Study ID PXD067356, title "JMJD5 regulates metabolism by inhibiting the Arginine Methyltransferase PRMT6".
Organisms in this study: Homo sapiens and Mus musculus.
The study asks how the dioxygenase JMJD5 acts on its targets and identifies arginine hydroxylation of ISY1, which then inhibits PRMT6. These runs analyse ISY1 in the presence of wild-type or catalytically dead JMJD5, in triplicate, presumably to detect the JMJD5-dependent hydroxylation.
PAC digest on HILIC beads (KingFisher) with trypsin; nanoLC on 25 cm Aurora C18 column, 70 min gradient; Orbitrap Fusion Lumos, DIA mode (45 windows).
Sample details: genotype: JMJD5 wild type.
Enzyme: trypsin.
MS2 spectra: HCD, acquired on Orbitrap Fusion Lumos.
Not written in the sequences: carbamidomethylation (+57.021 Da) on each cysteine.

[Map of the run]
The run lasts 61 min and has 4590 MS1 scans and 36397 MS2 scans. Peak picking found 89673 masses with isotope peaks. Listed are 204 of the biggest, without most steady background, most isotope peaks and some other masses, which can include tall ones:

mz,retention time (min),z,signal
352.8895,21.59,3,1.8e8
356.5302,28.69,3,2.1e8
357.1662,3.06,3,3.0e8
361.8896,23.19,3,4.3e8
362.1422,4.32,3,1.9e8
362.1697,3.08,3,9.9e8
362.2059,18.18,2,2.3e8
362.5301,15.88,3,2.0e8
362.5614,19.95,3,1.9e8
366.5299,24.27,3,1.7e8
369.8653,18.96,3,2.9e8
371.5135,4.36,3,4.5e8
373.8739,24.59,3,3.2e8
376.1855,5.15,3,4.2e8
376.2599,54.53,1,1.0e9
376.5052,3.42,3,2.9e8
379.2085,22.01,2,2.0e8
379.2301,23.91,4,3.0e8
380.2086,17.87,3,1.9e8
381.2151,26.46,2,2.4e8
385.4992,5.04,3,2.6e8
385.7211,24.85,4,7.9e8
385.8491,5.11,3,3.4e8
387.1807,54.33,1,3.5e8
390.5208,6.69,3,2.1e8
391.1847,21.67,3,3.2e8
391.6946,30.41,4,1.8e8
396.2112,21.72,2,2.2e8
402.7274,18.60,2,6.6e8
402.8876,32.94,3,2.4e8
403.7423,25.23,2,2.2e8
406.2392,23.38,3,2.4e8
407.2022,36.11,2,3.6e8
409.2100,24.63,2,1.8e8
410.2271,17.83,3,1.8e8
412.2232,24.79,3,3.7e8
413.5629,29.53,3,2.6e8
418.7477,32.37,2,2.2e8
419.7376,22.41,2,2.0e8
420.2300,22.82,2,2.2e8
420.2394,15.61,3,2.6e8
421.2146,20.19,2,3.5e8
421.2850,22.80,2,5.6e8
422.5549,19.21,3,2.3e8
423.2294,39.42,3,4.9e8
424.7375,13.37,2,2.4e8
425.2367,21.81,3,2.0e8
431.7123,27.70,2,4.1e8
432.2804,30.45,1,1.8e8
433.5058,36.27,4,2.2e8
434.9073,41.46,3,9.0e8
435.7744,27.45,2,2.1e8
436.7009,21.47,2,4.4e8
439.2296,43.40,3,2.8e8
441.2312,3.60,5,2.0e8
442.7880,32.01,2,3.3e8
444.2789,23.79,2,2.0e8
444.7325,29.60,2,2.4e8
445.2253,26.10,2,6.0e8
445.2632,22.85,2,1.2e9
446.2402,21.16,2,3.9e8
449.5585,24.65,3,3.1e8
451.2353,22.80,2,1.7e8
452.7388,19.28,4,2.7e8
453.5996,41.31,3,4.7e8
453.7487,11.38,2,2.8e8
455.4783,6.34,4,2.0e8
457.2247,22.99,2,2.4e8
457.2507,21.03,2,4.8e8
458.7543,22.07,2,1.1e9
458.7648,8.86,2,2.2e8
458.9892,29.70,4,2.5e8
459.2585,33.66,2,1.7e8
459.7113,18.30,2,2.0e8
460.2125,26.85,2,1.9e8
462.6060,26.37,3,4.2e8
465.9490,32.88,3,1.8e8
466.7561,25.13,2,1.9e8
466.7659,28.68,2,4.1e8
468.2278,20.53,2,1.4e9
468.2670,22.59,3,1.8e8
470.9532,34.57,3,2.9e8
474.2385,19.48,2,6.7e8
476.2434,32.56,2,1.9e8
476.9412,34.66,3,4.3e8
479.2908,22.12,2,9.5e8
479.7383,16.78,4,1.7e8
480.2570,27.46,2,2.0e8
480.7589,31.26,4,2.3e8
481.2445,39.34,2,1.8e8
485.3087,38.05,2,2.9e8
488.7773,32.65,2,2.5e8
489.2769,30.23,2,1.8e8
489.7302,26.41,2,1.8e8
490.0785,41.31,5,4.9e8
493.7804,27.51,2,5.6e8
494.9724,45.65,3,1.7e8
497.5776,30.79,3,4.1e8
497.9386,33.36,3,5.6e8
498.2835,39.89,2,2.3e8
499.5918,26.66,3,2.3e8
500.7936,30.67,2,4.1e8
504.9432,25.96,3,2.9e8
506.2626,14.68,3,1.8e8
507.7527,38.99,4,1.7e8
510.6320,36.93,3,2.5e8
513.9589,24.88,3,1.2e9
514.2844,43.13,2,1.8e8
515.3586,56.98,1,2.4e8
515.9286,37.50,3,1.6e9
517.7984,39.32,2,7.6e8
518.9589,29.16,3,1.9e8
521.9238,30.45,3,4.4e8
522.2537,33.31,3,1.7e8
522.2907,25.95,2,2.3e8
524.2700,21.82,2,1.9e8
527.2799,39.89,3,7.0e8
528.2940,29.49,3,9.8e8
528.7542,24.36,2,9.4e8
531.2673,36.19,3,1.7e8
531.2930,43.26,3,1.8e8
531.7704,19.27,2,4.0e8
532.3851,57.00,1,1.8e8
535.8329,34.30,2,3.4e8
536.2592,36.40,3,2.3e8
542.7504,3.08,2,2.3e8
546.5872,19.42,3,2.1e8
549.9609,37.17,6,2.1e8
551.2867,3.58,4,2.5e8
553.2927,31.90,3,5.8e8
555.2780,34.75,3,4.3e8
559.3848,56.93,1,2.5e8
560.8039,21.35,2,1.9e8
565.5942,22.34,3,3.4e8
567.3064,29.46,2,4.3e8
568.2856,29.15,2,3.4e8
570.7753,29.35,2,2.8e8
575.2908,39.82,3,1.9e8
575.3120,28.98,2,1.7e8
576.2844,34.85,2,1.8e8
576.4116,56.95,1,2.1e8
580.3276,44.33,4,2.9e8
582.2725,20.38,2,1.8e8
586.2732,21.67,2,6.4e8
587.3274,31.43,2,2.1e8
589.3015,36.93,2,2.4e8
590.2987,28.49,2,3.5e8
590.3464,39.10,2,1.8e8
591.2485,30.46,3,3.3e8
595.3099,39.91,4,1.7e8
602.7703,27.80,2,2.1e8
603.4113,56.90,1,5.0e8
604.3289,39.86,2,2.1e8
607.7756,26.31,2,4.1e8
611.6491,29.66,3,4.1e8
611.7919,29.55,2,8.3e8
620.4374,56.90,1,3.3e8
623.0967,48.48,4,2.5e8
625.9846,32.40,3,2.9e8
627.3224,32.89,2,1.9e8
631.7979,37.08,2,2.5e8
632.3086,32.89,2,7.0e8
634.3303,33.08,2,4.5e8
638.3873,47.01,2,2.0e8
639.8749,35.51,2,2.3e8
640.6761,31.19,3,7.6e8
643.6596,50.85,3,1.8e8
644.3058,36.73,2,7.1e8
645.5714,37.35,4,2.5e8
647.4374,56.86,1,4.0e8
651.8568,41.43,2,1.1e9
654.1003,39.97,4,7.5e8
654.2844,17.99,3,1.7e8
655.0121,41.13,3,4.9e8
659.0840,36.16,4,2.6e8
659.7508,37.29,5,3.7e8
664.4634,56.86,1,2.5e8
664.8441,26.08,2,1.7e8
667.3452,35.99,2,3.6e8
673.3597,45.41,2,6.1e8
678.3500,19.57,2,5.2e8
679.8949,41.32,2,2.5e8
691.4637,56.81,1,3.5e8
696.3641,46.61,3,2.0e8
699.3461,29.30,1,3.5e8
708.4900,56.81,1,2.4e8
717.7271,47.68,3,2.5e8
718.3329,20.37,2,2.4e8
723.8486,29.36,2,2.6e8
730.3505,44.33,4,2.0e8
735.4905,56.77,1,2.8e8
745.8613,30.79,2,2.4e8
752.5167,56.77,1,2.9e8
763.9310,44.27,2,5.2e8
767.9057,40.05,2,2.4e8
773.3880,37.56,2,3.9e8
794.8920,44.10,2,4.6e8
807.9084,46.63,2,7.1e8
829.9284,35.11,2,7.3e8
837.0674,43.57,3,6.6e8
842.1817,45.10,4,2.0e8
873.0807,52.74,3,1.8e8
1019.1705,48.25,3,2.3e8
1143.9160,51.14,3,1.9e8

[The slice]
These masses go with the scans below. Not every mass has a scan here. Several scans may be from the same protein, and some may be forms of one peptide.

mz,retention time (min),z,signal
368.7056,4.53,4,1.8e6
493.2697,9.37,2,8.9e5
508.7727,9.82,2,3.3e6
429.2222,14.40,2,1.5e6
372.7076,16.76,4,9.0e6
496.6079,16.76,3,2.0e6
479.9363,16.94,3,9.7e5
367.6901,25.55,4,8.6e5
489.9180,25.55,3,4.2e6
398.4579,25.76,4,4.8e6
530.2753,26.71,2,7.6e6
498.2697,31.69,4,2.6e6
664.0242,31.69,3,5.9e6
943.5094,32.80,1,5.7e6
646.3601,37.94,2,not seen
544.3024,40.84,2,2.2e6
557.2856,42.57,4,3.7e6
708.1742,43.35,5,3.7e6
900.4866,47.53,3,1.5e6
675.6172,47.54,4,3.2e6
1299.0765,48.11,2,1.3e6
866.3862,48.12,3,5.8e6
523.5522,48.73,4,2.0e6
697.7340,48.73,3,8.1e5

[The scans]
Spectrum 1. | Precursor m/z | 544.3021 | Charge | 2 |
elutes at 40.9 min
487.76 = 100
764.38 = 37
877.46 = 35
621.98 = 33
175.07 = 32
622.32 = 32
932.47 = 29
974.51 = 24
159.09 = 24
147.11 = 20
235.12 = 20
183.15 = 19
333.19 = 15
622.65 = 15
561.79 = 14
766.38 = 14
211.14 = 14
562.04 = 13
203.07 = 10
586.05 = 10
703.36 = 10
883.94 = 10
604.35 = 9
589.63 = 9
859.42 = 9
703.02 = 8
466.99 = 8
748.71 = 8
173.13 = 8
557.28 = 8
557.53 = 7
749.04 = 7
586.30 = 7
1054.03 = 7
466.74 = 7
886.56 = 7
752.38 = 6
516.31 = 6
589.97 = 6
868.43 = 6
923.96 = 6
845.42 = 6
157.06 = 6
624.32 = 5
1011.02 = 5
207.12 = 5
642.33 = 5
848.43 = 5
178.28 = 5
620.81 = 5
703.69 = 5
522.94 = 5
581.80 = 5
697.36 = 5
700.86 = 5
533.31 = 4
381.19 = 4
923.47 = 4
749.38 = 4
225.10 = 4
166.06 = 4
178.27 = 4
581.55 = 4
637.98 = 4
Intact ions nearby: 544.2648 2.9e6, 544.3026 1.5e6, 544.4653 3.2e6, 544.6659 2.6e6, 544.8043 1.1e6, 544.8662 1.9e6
Peak identities: {"147.11": "y(1) +K", "333.19": "y(2) +W", "533.31": "y(4) +SL", "604.35": "y(5) +A", "764.38": "y(6) +C", "877.46": "y(7) +L", "974.51": "y(8) +P", "487.76": "y(8)++", "211.14": "b(2) +LP", "642.33": "b(6)", "624.32": "b(6)-H2O", "183.15": "a(2)", "159.09": "imm. W"}
Peptide candidates:
* LPLCASLWK	99%
Protein: Zinc finger C3H1 domain-containing protein (ZFC3H1, O60293)

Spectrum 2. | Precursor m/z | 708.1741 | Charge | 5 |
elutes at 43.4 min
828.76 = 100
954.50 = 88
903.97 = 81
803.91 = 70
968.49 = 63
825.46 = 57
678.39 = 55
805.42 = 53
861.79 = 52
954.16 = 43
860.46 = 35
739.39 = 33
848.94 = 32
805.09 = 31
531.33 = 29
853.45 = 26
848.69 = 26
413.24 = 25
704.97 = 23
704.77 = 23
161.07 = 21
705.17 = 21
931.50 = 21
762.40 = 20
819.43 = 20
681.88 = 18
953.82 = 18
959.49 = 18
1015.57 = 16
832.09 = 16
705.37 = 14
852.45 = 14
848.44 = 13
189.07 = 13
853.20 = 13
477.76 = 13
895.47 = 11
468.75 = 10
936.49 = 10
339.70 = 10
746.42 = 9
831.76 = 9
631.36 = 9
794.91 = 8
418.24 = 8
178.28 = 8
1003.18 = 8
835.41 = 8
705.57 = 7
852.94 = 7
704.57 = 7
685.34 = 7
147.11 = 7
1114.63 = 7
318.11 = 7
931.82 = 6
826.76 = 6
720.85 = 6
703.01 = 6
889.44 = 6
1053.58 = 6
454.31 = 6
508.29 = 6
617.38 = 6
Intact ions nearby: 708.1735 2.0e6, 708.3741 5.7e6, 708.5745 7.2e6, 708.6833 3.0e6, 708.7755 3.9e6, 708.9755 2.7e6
Peak identities: {"147.11": "y(1) +K", "418.24": "y(3) +RD", "531.33": "y(4) +I", "678.39": "y(5) +F", "339.70": "y(5)++", "825.46": "y(6) +F", "413.24": "y(6)++", "954.50": "y(7) +E", "477.76": "y(7)++", "1053.58": "y(8) +V", "831.76": "y(20)+++", "454.31": "b(4)", "617.38": "b(5) +Y", "746.42": "b(6) +E", "931.50": "b(8) +AN", "762.40": "b(19)+++", "805.09": "b(20)+++ +Q", "828.76": "b(21)+++ +A", "861.79": "b(22)+++ +V", "953.82": "b(24)+++ +EF", "936.49": "y(7)-H2O", "468.75": "y(7)-H2O++", "704.57": "precursor-H2O^5", "704.77": "precursor-NH3^5", "704.97": "precursor-NH3^5 M+1", "705.17": "precursor-NH3^5 M+2", "705.37": "precursor-NH3^5 M+3", "805.42": "b(20)+++ M+1", "832.09": "y(20)+++ M+1", "954.16": "b(24)+++ M+1"}
Peptide candidates:
* ARLLYEANLPENFRRPQTDQAVEFFIRDK	99%
Protein: Stromal membrane-associated protein 1 (SMAP1, Q8IYB5)

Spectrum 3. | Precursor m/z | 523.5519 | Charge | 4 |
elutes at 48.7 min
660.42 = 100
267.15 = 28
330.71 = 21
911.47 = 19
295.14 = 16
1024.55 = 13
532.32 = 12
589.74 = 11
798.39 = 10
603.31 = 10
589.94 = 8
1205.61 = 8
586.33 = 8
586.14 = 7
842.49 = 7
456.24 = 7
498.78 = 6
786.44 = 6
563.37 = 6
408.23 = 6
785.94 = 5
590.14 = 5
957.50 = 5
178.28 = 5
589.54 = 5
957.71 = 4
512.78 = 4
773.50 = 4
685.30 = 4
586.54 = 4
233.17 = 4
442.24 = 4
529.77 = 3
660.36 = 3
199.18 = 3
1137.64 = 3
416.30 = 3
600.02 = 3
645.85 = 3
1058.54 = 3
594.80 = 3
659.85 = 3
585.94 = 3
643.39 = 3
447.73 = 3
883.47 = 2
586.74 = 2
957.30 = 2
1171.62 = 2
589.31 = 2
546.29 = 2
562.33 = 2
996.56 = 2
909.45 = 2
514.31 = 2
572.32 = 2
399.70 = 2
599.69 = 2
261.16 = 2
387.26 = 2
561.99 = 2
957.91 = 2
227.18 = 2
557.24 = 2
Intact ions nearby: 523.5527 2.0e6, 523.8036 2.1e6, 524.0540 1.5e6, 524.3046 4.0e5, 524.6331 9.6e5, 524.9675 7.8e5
Peak identities: {"416.30": "y(3) +LRK", "563.37": "y(4) +F", "660.42": "y(5) +P", "330.71": "y(5)++", "773.50": "y(6) +L", "387.26": "y(6)++", "785.94": "y(13)++", "842.49": "y(14)++ +L", "561.99": "y(14)+++", "599.69": "y(15)+++ +I", "295.14": "b(2) +FF", "408.23": "b(3) +I", "546.29": "b(9)++", "1205.61": "b(10) +N", "603.31": "b(10)++", "659.85": "b(11)++ +L", "643.39": "y(5)-NH3", "594.80": "b(10)-NH3++", "267.15": "a(2)", "199.18": "IL-CO internal", "227.18": "IL internal", "233.17": "FI-CO internal", "261.16": "FI internal", "514.31": "PFLR internal", "562.33": "y(14)+++ M+1", "600.02": "y(15)+++ M+1", "786.44": "y(13)++ M+1"}
Peptide candidates:
* FFILQNRGDNLLPFLRK	99%
Protein: Zinc finger C3H1 domain-containing protein (ZFC3H1, O60293)

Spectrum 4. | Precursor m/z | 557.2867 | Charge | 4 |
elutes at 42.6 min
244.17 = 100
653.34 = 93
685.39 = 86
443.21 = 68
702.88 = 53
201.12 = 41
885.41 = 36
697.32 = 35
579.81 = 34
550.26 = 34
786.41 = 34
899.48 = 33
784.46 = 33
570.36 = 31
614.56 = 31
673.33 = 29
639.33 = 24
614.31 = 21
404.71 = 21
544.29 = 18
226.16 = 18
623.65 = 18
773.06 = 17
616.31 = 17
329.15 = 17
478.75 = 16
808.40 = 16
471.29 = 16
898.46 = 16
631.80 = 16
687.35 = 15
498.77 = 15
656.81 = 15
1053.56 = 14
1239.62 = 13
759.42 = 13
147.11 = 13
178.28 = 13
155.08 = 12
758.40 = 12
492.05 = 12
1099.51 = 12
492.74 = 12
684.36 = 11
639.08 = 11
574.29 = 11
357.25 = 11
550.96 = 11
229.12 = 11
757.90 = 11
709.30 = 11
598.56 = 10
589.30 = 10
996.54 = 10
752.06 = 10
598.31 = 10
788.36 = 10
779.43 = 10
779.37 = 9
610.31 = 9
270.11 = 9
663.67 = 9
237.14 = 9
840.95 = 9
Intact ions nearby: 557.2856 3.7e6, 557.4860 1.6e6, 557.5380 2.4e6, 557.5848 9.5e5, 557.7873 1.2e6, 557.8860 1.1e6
Peak identities: {"147.11": "y(1) +K", "544.29": "y(10)++", "579.81": "y(11)++ +A", "653.34": "y(12)++ +F", "702.88": "y(13)++ +V", "759.42": "y(14)++ +L", "840.95": "y(15)++ +Y", "898.46": "y(16)++ +D", "709.30": "b(5)"}
Peptide candidates:
* IWMDYLVFANNRAAGSRNK	90%
Protein: Zinc finger C3H1 domain-containing protein (ZFC3H1, O60293)

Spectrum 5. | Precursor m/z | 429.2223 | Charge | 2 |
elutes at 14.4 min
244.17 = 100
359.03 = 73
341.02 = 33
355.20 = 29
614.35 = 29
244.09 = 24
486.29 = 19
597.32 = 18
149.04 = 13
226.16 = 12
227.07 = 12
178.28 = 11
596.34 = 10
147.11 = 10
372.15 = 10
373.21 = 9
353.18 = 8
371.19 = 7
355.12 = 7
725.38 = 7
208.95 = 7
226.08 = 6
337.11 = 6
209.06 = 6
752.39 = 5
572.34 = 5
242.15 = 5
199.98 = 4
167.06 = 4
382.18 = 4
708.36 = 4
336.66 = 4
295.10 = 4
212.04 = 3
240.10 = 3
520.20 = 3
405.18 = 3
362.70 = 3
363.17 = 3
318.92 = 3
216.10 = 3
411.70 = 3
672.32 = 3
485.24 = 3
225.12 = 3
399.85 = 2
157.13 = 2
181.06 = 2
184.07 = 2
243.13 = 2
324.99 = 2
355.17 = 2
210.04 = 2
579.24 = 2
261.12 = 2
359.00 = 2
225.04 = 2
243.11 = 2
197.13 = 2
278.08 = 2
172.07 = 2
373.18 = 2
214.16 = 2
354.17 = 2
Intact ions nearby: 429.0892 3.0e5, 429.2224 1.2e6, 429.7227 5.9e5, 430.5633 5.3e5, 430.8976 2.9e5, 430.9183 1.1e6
Peak identities: {"147.11": "y(1) +K", "244.17": "y(2) +P", "373.21": "y(3) +E", "486.29": "y(4) +L", "614.35": "y(5) +Q", "244.09": "b(2) +DQ", "372.15": "b(3) +Q", "485.24": "b(4) +L", "226.16": "y(2)-H2O", "355.20": "y(3)-H2O", "596.34": "y(5)-H2O", "597.32": "y(5)-NH3", "725.38": "y(6)-NH3", "362.70": "y(6)-H2O++", "226.08": "b(2)-H2O", "227.07": "b(2)-NH3", "355.12": "b(3)-NH3", "216.10": "a(2)", "214.16": "QL-CO internal", "225.12": "LE-H2O internal", "242.15": "QL internal", "243.13": "LE internal", "353.18": "QLE-H2O internal", "371.19": "QLE internal"}
Peptide candidates:
* DQQLEPK	99%
Protein: Stromal membrane-associated protein 1 (SMAP1, Q8IYB5)

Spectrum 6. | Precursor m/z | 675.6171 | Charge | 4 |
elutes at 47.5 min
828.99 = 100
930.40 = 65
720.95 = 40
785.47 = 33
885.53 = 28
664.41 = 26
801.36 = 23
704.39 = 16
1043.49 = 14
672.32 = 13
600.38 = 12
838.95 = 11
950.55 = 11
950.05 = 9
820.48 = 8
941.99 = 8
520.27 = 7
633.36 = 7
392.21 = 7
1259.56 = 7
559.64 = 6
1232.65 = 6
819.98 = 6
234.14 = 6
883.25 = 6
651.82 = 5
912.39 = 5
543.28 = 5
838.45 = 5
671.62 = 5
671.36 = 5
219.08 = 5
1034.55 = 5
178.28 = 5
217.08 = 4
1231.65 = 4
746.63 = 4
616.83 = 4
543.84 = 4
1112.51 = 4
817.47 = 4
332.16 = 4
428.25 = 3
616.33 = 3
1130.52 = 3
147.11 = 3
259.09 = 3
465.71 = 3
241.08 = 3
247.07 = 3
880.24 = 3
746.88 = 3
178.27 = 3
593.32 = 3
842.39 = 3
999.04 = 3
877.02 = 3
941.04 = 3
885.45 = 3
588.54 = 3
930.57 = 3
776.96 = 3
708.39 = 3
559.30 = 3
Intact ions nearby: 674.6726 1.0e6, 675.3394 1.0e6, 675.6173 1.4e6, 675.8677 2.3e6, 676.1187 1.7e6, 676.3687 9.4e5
Peak identities: {"147.11": "y(1) +K", "234.14": "y(2) +S", "392.21": "y(4) +SA", "520.27": "y(5) +Q", "633.36": "y(6) +L", "704.39": "y(7) +A", "817.47": "y(8) +L", "930.57": "y(9) +L", "543.84": "y(10)++ +R", "600.38": "y(11)++ +L", "664.41": "y(12)++ +Q", "720.95": "y(13)++ +L", "785.47": "y(14)++ +E", "828.99": "y(15)++ +S", "885.53": "y(16)++ +L", "950.05": "y(17)++ +E", "428.25": "b(4)", "543.28": "b(5) +D", "672.32": "b(6) +E", "801.36": "b(7) +E", "930.40": "b(8) +E", "465.71": "b(8)++", "1043.49": "b(9) +L", "1130.52": "b(10) +S", "1259.56": "b(11) +E", "885.45": "b(15)++", "941.99": "b(16)++ +L", "616.33": "y(6)-NH3", "776.96": "y(14)-NH3++", "819.98": "y(15)-H2O++", "820.48": "y(15)-NH3++", "941.04": "y(17)-H2O++", "912.39": "b(8)-H2O", "1112.51": "b(10)-H2O", "671.36": "precursor-NH3++++", "217.08": "SE internal", "241.08": "EE-H2O internal", "259.09": "EE internal", "671.62": "precursor-NH3++++ M+1", "950.55": "y(17)++ M+1"}
Peptide candidates:
* KLGEDEEELSELQLRLLALQSASK	99%
Protein: Zinc finger C3H1 domain-containing protein (ZFC3H1, O60293)

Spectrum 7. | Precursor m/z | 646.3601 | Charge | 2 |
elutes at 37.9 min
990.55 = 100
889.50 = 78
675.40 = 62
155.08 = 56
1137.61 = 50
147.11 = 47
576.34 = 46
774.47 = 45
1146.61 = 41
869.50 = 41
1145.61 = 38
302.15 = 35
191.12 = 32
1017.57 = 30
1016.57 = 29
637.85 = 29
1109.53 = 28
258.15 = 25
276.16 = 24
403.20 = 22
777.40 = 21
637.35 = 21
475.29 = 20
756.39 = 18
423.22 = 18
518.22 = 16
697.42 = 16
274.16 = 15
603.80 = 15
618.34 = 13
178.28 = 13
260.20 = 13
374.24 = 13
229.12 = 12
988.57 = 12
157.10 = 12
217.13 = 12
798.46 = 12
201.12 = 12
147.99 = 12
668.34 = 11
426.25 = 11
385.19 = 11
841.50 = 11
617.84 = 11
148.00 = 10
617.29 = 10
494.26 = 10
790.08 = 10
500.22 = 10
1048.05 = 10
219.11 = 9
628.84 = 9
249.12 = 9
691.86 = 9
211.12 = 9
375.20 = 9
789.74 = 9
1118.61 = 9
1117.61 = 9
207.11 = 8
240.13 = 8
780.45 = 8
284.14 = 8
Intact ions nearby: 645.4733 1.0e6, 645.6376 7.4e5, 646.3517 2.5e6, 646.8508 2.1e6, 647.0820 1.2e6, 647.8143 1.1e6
Peak identities: {"147.11": "y(1) +K", "276.16": "y(2) +E", "423.22": "y(3) +F", "494.26": "y(4) +A", "697.42": "b(6)", "798.46": "b(7) +T", "869.50": "b(8) +A", "1016.57": "b(9) +F", "1145.61": "b(10) +E", "258.15": "y(2)-H2O", "211.12": "b(2)-NH3", "780.45": "b(7)-H2O", "426.25": "b(8)-H2O++", "841.50": "a(8)", "988.57": "a(9)", "1117.61": "a(10)", "637.85": "precursor-NH3++", "1017.57": "b(9) M+1", "1118.61": "a(10) M+1", "1146.61": "b(10) M+1"}
Peptide candidates:
* ARAVWLTAFEK	99%
Protein: Zinc finger C3H1 domain-containing protein (ZFC3H1, O60293)
Apparently also in the isolation window: GPFTDVVTTNLK [z=2] - b(2) 155.08, y(2) 260.20, b(3) 302.15, y(3) 374.24, b(4) 403.20, y(4) 475.29, b(5) 518.22, y(5) 576.34, b(6) 617.29, y(6) 675.40, y(7) 774.47, y(8) 889.50, y(9) 990.55, y(10) 1137.61

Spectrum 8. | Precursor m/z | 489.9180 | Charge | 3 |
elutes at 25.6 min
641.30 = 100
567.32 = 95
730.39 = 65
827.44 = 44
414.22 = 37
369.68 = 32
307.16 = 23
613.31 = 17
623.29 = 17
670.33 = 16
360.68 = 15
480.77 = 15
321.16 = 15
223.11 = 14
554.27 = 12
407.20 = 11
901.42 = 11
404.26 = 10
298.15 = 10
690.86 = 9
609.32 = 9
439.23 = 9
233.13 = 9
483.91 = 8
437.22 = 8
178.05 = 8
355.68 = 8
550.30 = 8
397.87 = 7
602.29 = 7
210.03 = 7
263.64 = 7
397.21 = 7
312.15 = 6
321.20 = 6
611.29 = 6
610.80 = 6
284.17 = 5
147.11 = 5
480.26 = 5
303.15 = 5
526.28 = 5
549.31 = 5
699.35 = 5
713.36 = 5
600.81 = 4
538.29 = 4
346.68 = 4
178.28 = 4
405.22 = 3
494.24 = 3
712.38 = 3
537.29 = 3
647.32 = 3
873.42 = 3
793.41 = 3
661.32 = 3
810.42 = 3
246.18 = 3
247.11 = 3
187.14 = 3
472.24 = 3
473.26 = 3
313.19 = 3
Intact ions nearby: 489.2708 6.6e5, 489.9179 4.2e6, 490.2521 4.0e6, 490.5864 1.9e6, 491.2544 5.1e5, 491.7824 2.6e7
Peak identities: {"147.11": "y(1) +K", "404.26": "y(3) +RT", "567.32": "y(4) +Y", "284.17": "y(4)++", "730.39": "y(5) +Y", "827.44": "y(6) +P", "414.22": "y(6)++", "609.32": "y(9)++ +RFS", "690.86": "y(10)++ +Y", "407.20": "b(3) +SYR", "554.27": "b(4) +F", "641.30": "b(5) +S", "321.16": "b(5)++", "369.68": "b(6)++ +P", "901.42": "b(7) +Y", "610.80": "b(9)++ +YR", "661.32": "b(10)++ +T", "549.31": "y(4)-H2O", "550.30": "y(4)-NH3", "712.38": "y(5)-H2O", "713.36": "y(5)-NH3", "810.42": "y(6)-NH3", "405.22": "y(6)-H2O++", "600.81": "y(9)-NH3++", "623.29": "b(5)-H2O", "312.15": "b(5)-H2O++", "360.68": "b(6)-H2O++", "223.11": "a(2)", "526.28": "a(4)", "613.31": "a(5)", "873.42": "a(7)", "483.91": "precursor-H2O+++", "611.29": "b(9)++ M+1"}
Peptide candidates:
* SYRFSPYYRTK	99%
Protein: Zinc finger C3H1 domain-containing protein (ZFC3H1, O60293)

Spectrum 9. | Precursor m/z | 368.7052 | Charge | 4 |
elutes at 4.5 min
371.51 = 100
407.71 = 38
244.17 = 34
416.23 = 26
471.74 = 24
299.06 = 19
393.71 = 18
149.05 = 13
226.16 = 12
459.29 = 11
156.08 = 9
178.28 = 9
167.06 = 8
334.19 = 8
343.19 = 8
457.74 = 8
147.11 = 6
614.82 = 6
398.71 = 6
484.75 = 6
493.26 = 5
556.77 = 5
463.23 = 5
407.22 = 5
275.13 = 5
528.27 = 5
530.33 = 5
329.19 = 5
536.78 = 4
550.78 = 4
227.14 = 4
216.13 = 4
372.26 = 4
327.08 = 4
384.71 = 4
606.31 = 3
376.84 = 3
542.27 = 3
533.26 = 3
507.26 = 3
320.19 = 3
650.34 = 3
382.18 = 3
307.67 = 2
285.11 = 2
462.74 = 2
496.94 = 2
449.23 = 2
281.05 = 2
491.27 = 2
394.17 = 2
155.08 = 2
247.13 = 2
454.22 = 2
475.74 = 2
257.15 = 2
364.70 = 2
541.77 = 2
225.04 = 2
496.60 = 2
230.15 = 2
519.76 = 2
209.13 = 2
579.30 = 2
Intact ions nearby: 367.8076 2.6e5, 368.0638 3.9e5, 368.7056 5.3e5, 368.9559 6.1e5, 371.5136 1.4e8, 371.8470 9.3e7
Peak identities: {"147.11": "y(1) +K", "244.17": "y(2) +P", "372.26": "y(3) +K", "459.29": "y(4) +S", "230.15": "y(4)++", "530.33": "y(5) +A", "257.15": "b(4)++", "307.67": "b(5)++ +T", "343.19": "b(6)++ +A", "407.71": "b(7)++ +E", "471.74": "b(8)++ +Q", "507.26": "b(9)++ +A", "550.78": "b(10)++ +S", "614.82": "b(11)++ +K", "226.16": "y(2)-H2O", "227.14": "y(2)-NH3", "334.19": "b(6)-H2O++", "398.71": "b(7)-H2O++", "462.74": "b(8)-H2O++", "463.23": "b(8)-NH3++", "541.77": "b(10)-H2O++", "542.27": "b(10)-NH3++", "606.31": "b(11)-NH3++", "329.19": "a(3)", "491.27": "precursor+++"}
Peptide candidates:
* EARRTAEQASKPK	99%
Protein: Zinc finger C3H1 domain-containing protein (ZFC3H1, O60293)

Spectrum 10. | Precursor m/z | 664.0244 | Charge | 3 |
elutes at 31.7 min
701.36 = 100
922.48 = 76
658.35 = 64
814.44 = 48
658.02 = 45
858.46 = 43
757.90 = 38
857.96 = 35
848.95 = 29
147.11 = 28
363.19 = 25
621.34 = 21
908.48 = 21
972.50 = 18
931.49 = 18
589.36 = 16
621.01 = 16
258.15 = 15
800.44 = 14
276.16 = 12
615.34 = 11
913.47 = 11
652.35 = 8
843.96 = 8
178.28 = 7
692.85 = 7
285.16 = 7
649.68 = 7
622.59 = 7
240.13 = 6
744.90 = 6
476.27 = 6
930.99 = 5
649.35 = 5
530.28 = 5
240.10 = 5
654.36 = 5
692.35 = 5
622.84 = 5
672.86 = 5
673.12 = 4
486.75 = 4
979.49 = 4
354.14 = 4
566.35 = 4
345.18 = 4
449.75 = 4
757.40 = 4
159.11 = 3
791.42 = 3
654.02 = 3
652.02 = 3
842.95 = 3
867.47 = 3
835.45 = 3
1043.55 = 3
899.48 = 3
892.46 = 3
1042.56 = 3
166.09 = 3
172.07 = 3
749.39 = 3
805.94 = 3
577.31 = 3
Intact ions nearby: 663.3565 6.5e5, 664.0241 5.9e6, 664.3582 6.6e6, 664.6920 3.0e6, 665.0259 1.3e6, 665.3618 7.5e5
Peak identities: {"147.11": "y(1) +K", "276.16": "y(2) +E", "363.19": "y(3) +S", "476.27": "y(4) +L", "589.36": "y(5) +I", "791.42": "y(7) +SD", "892.46": "y(8) +T", "979.49": "y(9) +S", "621.01": "y(16)+++", "449.75": "b(7)++", "701.36": "b(12)++", "757.90": "b(13)++ +I", "814.44": "b(14)++ +L", "857.96": "b(15)++ +S", "922.48": "b(16)++ +E", "258.15": "y(2)-H2O", "345.18": "y(3)-H2O", "744.90": "y(13)-NH3++", "858.46": "y(15)-NH3++", "240.10": "b(2)-H2O", "354.14": "b(3)-H2O", "692.35": "b(12)-H2O++", "692.85": "b(12)-NH3++", "805.94": "b(14)-NH3++", "848.95": "b(15)-H2O++", "913.47": "b(16)-H2O++", "658.02": "precursor-H2O+++", "658.35": "precursor-NH3+++", "621.34": "y(16)+++ M+1"}
Peptide candidates:
* EQNLTRRISTSDILSEK	99%
Protein: Zinc finger C3H1 domain-containing protein (ZFC3H1, O60293)

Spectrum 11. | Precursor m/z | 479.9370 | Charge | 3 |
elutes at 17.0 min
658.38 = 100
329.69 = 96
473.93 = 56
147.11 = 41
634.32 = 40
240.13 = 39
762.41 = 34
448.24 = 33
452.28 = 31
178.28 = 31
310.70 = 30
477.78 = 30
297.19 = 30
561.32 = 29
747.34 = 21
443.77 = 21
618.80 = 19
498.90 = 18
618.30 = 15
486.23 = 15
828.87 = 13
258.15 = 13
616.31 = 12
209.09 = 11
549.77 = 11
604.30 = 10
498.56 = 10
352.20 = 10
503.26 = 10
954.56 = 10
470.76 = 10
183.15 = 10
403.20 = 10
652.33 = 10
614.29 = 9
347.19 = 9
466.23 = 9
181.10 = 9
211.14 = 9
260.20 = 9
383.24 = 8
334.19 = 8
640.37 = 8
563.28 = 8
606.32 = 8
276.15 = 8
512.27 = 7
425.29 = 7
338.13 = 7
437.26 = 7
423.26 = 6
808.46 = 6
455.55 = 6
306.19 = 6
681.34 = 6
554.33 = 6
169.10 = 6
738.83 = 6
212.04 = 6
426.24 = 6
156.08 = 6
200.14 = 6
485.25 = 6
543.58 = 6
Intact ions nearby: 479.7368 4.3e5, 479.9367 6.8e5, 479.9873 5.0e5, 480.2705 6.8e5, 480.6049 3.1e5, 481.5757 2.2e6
Peak identities: {"147.11": "y(1) +K", "276.15": "y(2) +E", "347.19": "y(3) +A", "448.24": "y(4) +T", "561.32": "y(5) +L", "658.38": "y(6) +P", "329.69": "y(6)++", "954.56": "y(9) +PAK", "477.78": "y(9)++", "652.33": "b(6)", "258.15": "y(2)-H2O", "640.37": "y(6)-H2O", "209.09": "b(2)-H2O", "338.13": "b(3)-H2O", "466.23": "b(4)-H2O", "563.28": "b(5)-H2O", "634.32": "b(6)-H2O", "762.41": "b(7)-H2O", "473.93": "precursor-H2O+++", "169.10": "PA internal", "183.15": "PL-CO internal", "200.14": "AK internal", "211.14": "PL internal", "297.19": "KPA internal", "425.29": "KPAK internal", "426.24": "EKPA internal", "512.27": "PLTAE internal"}
Peptide candidates:
* EPEKPAKPLTAEK	99%
Protein: Stromal membrane-associated protein 1 (SMAP1, Q8IYB5)
Apparently also in the isolation window: AREEQAQREHEEYLK [z=4] - y(2) 260.20, y(3) 423.26, b(4) 486.23, b(5) 614.29, y(5) 681.34

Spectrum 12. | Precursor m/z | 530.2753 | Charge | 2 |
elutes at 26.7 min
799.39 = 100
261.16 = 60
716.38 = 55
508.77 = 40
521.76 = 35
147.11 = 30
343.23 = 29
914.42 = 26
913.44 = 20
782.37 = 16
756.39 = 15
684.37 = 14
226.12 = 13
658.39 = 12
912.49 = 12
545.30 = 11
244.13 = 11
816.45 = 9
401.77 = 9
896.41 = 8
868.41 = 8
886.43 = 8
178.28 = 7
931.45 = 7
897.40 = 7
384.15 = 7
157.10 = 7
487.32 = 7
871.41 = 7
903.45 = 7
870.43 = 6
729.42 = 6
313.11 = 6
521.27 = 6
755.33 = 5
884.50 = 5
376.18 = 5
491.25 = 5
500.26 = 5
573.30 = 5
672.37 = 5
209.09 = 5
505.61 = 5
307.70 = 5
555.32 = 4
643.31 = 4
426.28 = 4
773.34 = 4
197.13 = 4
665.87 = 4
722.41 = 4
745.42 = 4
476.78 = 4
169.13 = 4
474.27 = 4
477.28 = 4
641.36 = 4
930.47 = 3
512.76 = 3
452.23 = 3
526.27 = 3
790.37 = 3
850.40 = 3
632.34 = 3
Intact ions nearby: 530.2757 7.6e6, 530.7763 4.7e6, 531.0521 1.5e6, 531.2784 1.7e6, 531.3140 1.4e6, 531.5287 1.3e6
Peak identities: {"147.11": "y(1) +K", "261.16": "y(2) +N", "376.18": "y(3) +D", "790.37": "y(6) +REE", "903.45": "y(7) +L", "452.23": "y(7)++", "157.10": "b(1) +(carb)-L", "426.28": "b(3) +LR", "555.32": "b(4) +E", "684.37": "b(5) +E", "799.39": "b(6) +D", "913.44": "b(7) +N", "244.13": "y(2)-NH3", "773.34": "y(6)-NH3", "886.43": "y(7)-NH3", "782.37": "b(6)-NH3", "896.41": "b(7)-NH3", "521.27": "precursor-H2O++", "521.76": "precursor-NH3++"}
Peptide candidates:
* (carb)-LLREEDNK	85%
Protein: Stromal membrane-associated protein 1 (SMAP1, Q8IYB5)

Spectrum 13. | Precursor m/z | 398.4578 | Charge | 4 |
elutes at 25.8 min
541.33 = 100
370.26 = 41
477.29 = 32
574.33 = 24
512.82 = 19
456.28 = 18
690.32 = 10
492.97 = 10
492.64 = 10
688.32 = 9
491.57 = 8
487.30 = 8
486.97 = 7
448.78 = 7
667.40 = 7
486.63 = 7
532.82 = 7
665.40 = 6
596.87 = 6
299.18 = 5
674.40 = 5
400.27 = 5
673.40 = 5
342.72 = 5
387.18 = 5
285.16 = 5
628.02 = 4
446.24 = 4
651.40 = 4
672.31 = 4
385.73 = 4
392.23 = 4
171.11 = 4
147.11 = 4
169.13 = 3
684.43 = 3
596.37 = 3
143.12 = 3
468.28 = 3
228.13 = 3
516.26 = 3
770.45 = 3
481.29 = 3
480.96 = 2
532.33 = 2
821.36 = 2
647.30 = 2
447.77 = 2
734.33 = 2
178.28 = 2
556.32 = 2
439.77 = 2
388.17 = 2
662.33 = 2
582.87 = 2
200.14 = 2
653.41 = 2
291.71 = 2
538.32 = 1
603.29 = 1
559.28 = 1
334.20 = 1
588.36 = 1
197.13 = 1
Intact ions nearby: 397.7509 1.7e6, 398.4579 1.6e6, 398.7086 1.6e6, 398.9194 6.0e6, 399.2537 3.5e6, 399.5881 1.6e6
Peak identities: {"147.11": "y(1) +K", "400.27": "y(3) +PR", "487.30": "y(4) +S", "574.33": "y(5) +S", "673.40": "y(6) +V", "770.45": "y(7) +P", "385.73": "y(7)++", "647.30": "b(5)", "734.33": "b(6) +S", "821.36": "b(7) +S", "556.32": "y(5)-H2O"}
Peptide candidates:
* MMRLDSSPVSSPRK	90%
Protein: Zinc finger C3H1 domain-containing protein (ZFC3H1, O60293)

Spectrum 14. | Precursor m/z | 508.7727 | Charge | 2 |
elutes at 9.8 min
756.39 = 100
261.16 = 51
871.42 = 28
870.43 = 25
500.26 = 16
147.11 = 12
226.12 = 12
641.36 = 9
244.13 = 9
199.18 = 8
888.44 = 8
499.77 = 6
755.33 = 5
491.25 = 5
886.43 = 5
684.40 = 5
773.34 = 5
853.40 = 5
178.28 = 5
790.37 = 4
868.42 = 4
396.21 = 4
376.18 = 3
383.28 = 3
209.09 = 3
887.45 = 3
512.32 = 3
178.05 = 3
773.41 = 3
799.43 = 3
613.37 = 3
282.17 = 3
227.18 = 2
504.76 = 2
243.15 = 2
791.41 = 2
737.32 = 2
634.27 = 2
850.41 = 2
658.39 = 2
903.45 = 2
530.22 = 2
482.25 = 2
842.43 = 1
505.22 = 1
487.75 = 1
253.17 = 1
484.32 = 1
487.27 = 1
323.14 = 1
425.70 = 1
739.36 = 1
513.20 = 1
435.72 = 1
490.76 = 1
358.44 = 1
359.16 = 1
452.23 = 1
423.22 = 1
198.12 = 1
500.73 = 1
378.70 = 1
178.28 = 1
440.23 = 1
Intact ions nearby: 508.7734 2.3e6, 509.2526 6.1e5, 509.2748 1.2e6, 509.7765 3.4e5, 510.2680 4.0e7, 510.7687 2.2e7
Compared with scan 12, this peptide measures about 43.01 Da lighter. Shared peaks include scan 12's y(1), y(2), y(3), y(6), y(7) and y(7)++. Moved by the same mass: scan 12's b(3) to 383.28, b(4) to 512.32, b(5) to 641.36, b(6) to 756.39, b(7) to 870.43.
Peak identities: {"147.11": "y(1) +K", "261.16": "y(2) +N", "376.18": "y(3) +D", "505.22": "y(4) +E", "634.27": "y(5) +E", "790.37": "y(6) +R", "903.45": "y(7) +L", "452.23": "y(7)++", "227.18": "b(2) +LL", "383.28": "b(3) +R", "512.32": "b(4) +E", "641.36": "b(5) +E", "756.39": "b(6) +D", "378.70": "b(6)++", "870.43": "b(7) +N", "435.72": "b(7)++", "243.15": "y(2)-H2O", "244.13": "y(2)-NH3", "359.16": "y(3)-NH3", "773.34": "y(6)-NH3", "886.43": "y(7)-NH3", "739.36": "b(6)-NH3", "853.40": "b(7)-NH3", "199.18": "a(2)", "484.32": "a(4)", "613.37": "a(5)", "842.43": "a(7)", "499.77": "precursor-H2O++", "500.26": "precursor-NH3++", "530.22": "REED internal"}
Peptide candidates:
* LLREEDNK	99%
Protein: Stromal membrane-associated protein 1 (SMAP1, Q8IYB5)

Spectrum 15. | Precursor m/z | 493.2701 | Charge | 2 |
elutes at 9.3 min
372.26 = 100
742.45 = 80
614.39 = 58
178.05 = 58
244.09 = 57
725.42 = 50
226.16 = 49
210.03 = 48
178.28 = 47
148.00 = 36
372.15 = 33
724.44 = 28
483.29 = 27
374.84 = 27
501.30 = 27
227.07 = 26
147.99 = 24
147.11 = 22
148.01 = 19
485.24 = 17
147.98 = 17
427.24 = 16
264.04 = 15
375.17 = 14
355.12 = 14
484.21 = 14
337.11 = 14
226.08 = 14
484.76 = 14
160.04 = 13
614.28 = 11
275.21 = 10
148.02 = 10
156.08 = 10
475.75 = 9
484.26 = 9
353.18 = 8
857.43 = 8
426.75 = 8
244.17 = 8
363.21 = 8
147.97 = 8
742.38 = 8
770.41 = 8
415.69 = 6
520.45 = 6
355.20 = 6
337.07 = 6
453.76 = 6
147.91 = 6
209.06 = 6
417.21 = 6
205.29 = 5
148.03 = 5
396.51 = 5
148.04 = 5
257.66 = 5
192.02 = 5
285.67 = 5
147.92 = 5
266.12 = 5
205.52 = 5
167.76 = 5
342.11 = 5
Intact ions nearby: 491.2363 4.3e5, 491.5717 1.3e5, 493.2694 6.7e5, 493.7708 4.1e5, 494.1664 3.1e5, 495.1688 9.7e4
Against scan 5, the neutral mass is about 128.10 Da heavier. Shared peaks include that scan's b(2), b(3), b(4) and y(1). Moved by the same mass: that scan's y(2) to 372.26 (y(3) here), y(3) to 501.30 (y(4) here), y(4) to 614.39 (y(5) here), y(5) to 742.45 (y(6) here).
Peak identities: {"147.11": "y(1) +K", "275.21": "y(2) +K", "372.26": "y(3) +P", "501.30": "y(4) +E", "614.39": "y(5) +L", "742.45": "y(6) +Q", "244.09": "b(2) +DQ", "372.15": "b(3) +Q", "485.24": "b(4) +L", "614.28": "b(5) +E", "483.29": "y(4)-H2O", "724.44": "y(6)-H2O", "725.42": "y(6)-NH3", "363.21": "y(6)-NH3++", "426.75": "y(7)-H2O++", "427.24": "y(7)-NH3++", "226.08": "b(2)-H2O", "227.07": "b(2)-NH3", "355.12": "b(3)-NH3", "484.76": "precursor-NH3++", "226.16": "PK internal", "355.20": "EPK internal"}
Peptide candidates:
* DQQLEPKK	99%
Protein: Stromal membrane-associated protein 1 (SMAP1, Q8IYB5)

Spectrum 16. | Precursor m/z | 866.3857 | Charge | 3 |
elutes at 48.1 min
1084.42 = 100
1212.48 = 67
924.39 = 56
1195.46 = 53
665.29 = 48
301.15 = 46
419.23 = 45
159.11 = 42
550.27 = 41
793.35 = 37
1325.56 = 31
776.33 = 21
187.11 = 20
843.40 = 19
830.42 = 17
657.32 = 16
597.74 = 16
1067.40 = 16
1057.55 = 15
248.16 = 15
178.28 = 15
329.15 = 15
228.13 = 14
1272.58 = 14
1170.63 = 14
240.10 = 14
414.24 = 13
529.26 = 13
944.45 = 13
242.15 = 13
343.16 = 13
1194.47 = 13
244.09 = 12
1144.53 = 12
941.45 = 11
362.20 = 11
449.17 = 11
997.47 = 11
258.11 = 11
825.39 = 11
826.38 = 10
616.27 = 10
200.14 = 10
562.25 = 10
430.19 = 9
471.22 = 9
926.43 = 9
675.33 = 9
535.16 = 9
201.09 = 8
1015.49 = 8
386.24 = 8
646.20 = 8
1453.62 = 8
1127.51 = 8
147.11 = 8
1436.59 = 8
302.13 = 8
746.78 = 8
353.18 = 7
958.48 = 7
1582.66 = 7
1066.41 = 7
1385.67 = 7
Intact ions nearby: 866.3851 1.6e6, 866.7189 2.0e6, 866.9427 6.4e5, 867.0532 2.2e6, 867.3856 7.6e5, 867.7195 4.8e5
Peak identities: {"147.11": "y(1) +K", "248.16": "y(2) +T", "362.20": "y(3) +N", "419.23": "y(4) +G", "550.27": "y(5) +M", "665.29": "y(6) +D", "793.35": "y(7) +Q", "924.39": "y(8) +M", "1084.42": "y(9) +C", "1212.48": "y(10) +Q", "1325.56": "y(11) +I", "1453.62": "y(12) +Q", "1582.66": "y(13) +E", "187.11": "b(2) +SV", "301.15": "b(3) +N", "414.24": "b(4) +L", "529.26": "b(5) +D", "657.32": "b(6) +Q", "843.40": "b(7) +W", "944.45": "b(8) +T", "1015.49": "b(9) +A", "1144.53": "b(10) +E", "1272.58": "b(11) +Q", "1385.67": "b(12) +I", "776.33": "y(7)-NH3", "1066.41": "y(9)-H2O", "1067.40": "y(9)-NH3", "1194.47": "y(10)-H2O", "1195.46": "y(10)-NH3", "597.74": "y(10)-H2O++", "1436.59": "y(12)-NH3", "825.39": "b(7)-H2O", "826.38": "b(7)-NH3", "926.43": "b(8)-H2O", "997.47": "b(9)-H2O", "1127.51": "b(10)-NH3", "159.11": "a(2)", "386.24": "a(4)", "200.14": "NL-CO internal", "201.09": "AE internal", "228.13": "NL internal", "240.10": "EQ-H2O internal", "242.15": "QI internal", "244.09": "DQ internal", "258.11": "EQ internal", "302.13": "TAE internal", "329.15": "AEQ internal", "343.16": "NLD internal", "430.19": "TAEQ internal", "471.22": "NLDQ internal", "535.16": "CMQD internal"}
Peptide candidates:
* SVNLDQWTAEQIQCMQDMGNTK	99%
Protein: Stromal membrane-associated protein 1 (SMAP1, Q8IYB5)

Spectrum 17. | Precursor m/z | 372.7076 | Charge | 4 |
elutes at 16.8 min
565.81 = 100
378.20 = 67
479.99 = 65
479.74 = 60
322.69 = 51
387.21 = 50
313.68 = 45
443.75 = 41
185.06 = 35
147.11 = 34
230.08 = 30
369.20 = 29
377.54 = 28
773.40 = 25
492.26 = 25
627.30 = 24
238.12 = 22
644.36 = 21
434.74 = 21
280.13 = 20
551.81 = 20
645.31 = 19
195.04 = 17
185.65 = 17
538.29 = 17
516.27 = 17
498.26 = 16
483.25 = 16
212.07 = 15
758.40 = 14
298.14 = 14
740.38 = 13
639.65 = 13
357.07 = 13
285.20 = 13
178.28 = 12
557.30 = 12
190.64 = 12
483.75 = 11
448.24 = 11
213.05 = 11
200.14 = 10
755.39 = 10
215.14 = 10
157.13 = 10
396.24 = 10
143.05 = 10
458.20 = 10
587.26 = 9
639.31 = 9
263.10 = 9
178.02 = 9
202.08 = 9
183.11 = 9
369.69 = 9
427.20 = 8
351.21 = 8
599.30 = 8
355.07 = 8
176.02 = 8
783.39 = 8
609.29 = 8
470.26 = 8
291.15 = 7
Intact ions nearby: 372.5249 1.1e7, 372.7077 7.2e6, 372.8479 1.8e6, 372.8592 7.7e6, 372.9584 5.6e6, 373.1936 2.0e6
Peak identities: {"147.11": "y(1) +K", "285.20": "b(2) +RK", "565.81": "b(9)++", "377.54": "b(9)+++", "190.64": "b(3)-H2O++", "557.30": "b(9)-NH3++"}
Peptide candidates:
* RKLEQDRFGPNK	90%
Protein: Zinc finger C3H1 domain-containing protein (ZFC3H1, O60293)

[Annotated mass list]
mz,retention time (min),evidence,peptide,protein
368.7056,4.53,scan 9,EARRTAEQASKPK,ZFC3H1
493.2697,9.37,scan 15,DQQLEPKK,SMAP1
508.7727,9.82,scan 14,LLREEDNK,SMAP1
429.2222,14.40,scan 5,DQQLEPK,SMAP1
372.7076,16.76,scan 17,RKLEQDRFGPNK,ZFC3H1
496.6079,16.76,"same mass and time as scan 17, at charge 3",RKLEQDRFGPNK,ZFC3H1
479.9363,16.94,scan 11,EPEKPAKPLTAEK,SMAP1
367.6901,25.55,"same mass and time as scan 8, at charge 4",SYRFSPYYRTK,ZFC3H1
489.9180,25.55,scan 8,SYRFSPYYRTK,ZFC3H1
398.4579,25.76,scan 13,MMRLDSSPVSSPRK,ZFC3H1
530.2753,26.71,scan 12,(carb)-LLREEDNK,SMAP1
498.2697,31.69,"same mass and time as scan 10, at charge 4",EQNLTRRISTSDILSEK,ZFC3H1
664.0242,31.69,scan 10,EQNLTRRISTSDILSEK,ZFC3H1
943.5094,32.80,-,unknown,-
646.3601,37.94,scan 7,ARAVWLTAFEK,ZFC3H1
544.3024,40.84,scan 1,LPLCASLWK,ZFC3H1
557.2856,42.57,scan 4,IWMDYLVFANNRAAGSRNK,ZFC3H1
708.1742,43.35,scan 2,ARLLYEANLPENFRRPQTDQAVEFFIRDK,SMAP1
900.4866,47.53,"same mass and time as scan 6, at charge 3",KLGEDEEELSELQLRLLALQSASK,ZFC3H1
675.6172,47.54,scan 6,KLGEDEEELSELQLRLLALQSASK,ZFC3H1
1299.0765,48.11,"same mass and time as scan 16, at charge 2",SVNLDQWTAEQIQCMQDMGNTK,SMAP1
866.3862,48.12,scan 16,SVNLDQWTAEQIQCMQDMGNTK,SMAP1
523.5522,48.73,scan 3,FFILQNRGDNLLPFLRK,ZFC3H1
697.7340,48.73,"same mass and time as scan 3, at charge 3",FFILQNRGDNLLPFLRK,ZFC3H1

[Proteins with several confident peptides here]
- Scans 1, 3, 4, 6, 7, 8, 9, 10, 13 and 17: 10 peptides of Zinc finger C3H1 domain-containing protein (ZFC3H1, O60293). These scans cover residues 344-384, 740-752, 931-956, 1155-1165, 1655-1665, 1679-1695, 1784-1802 and 1935-1943 of its 1989 residues.
- Scans 2, 5, 11, 12, 14, 15 and 16: 6 peptides of Stromal membrane-associated protein 1 (SMAP1, Q8IYB5). These scans cover residues 24-31, 72-122, 180-192 and 197-204 of its 467 residues.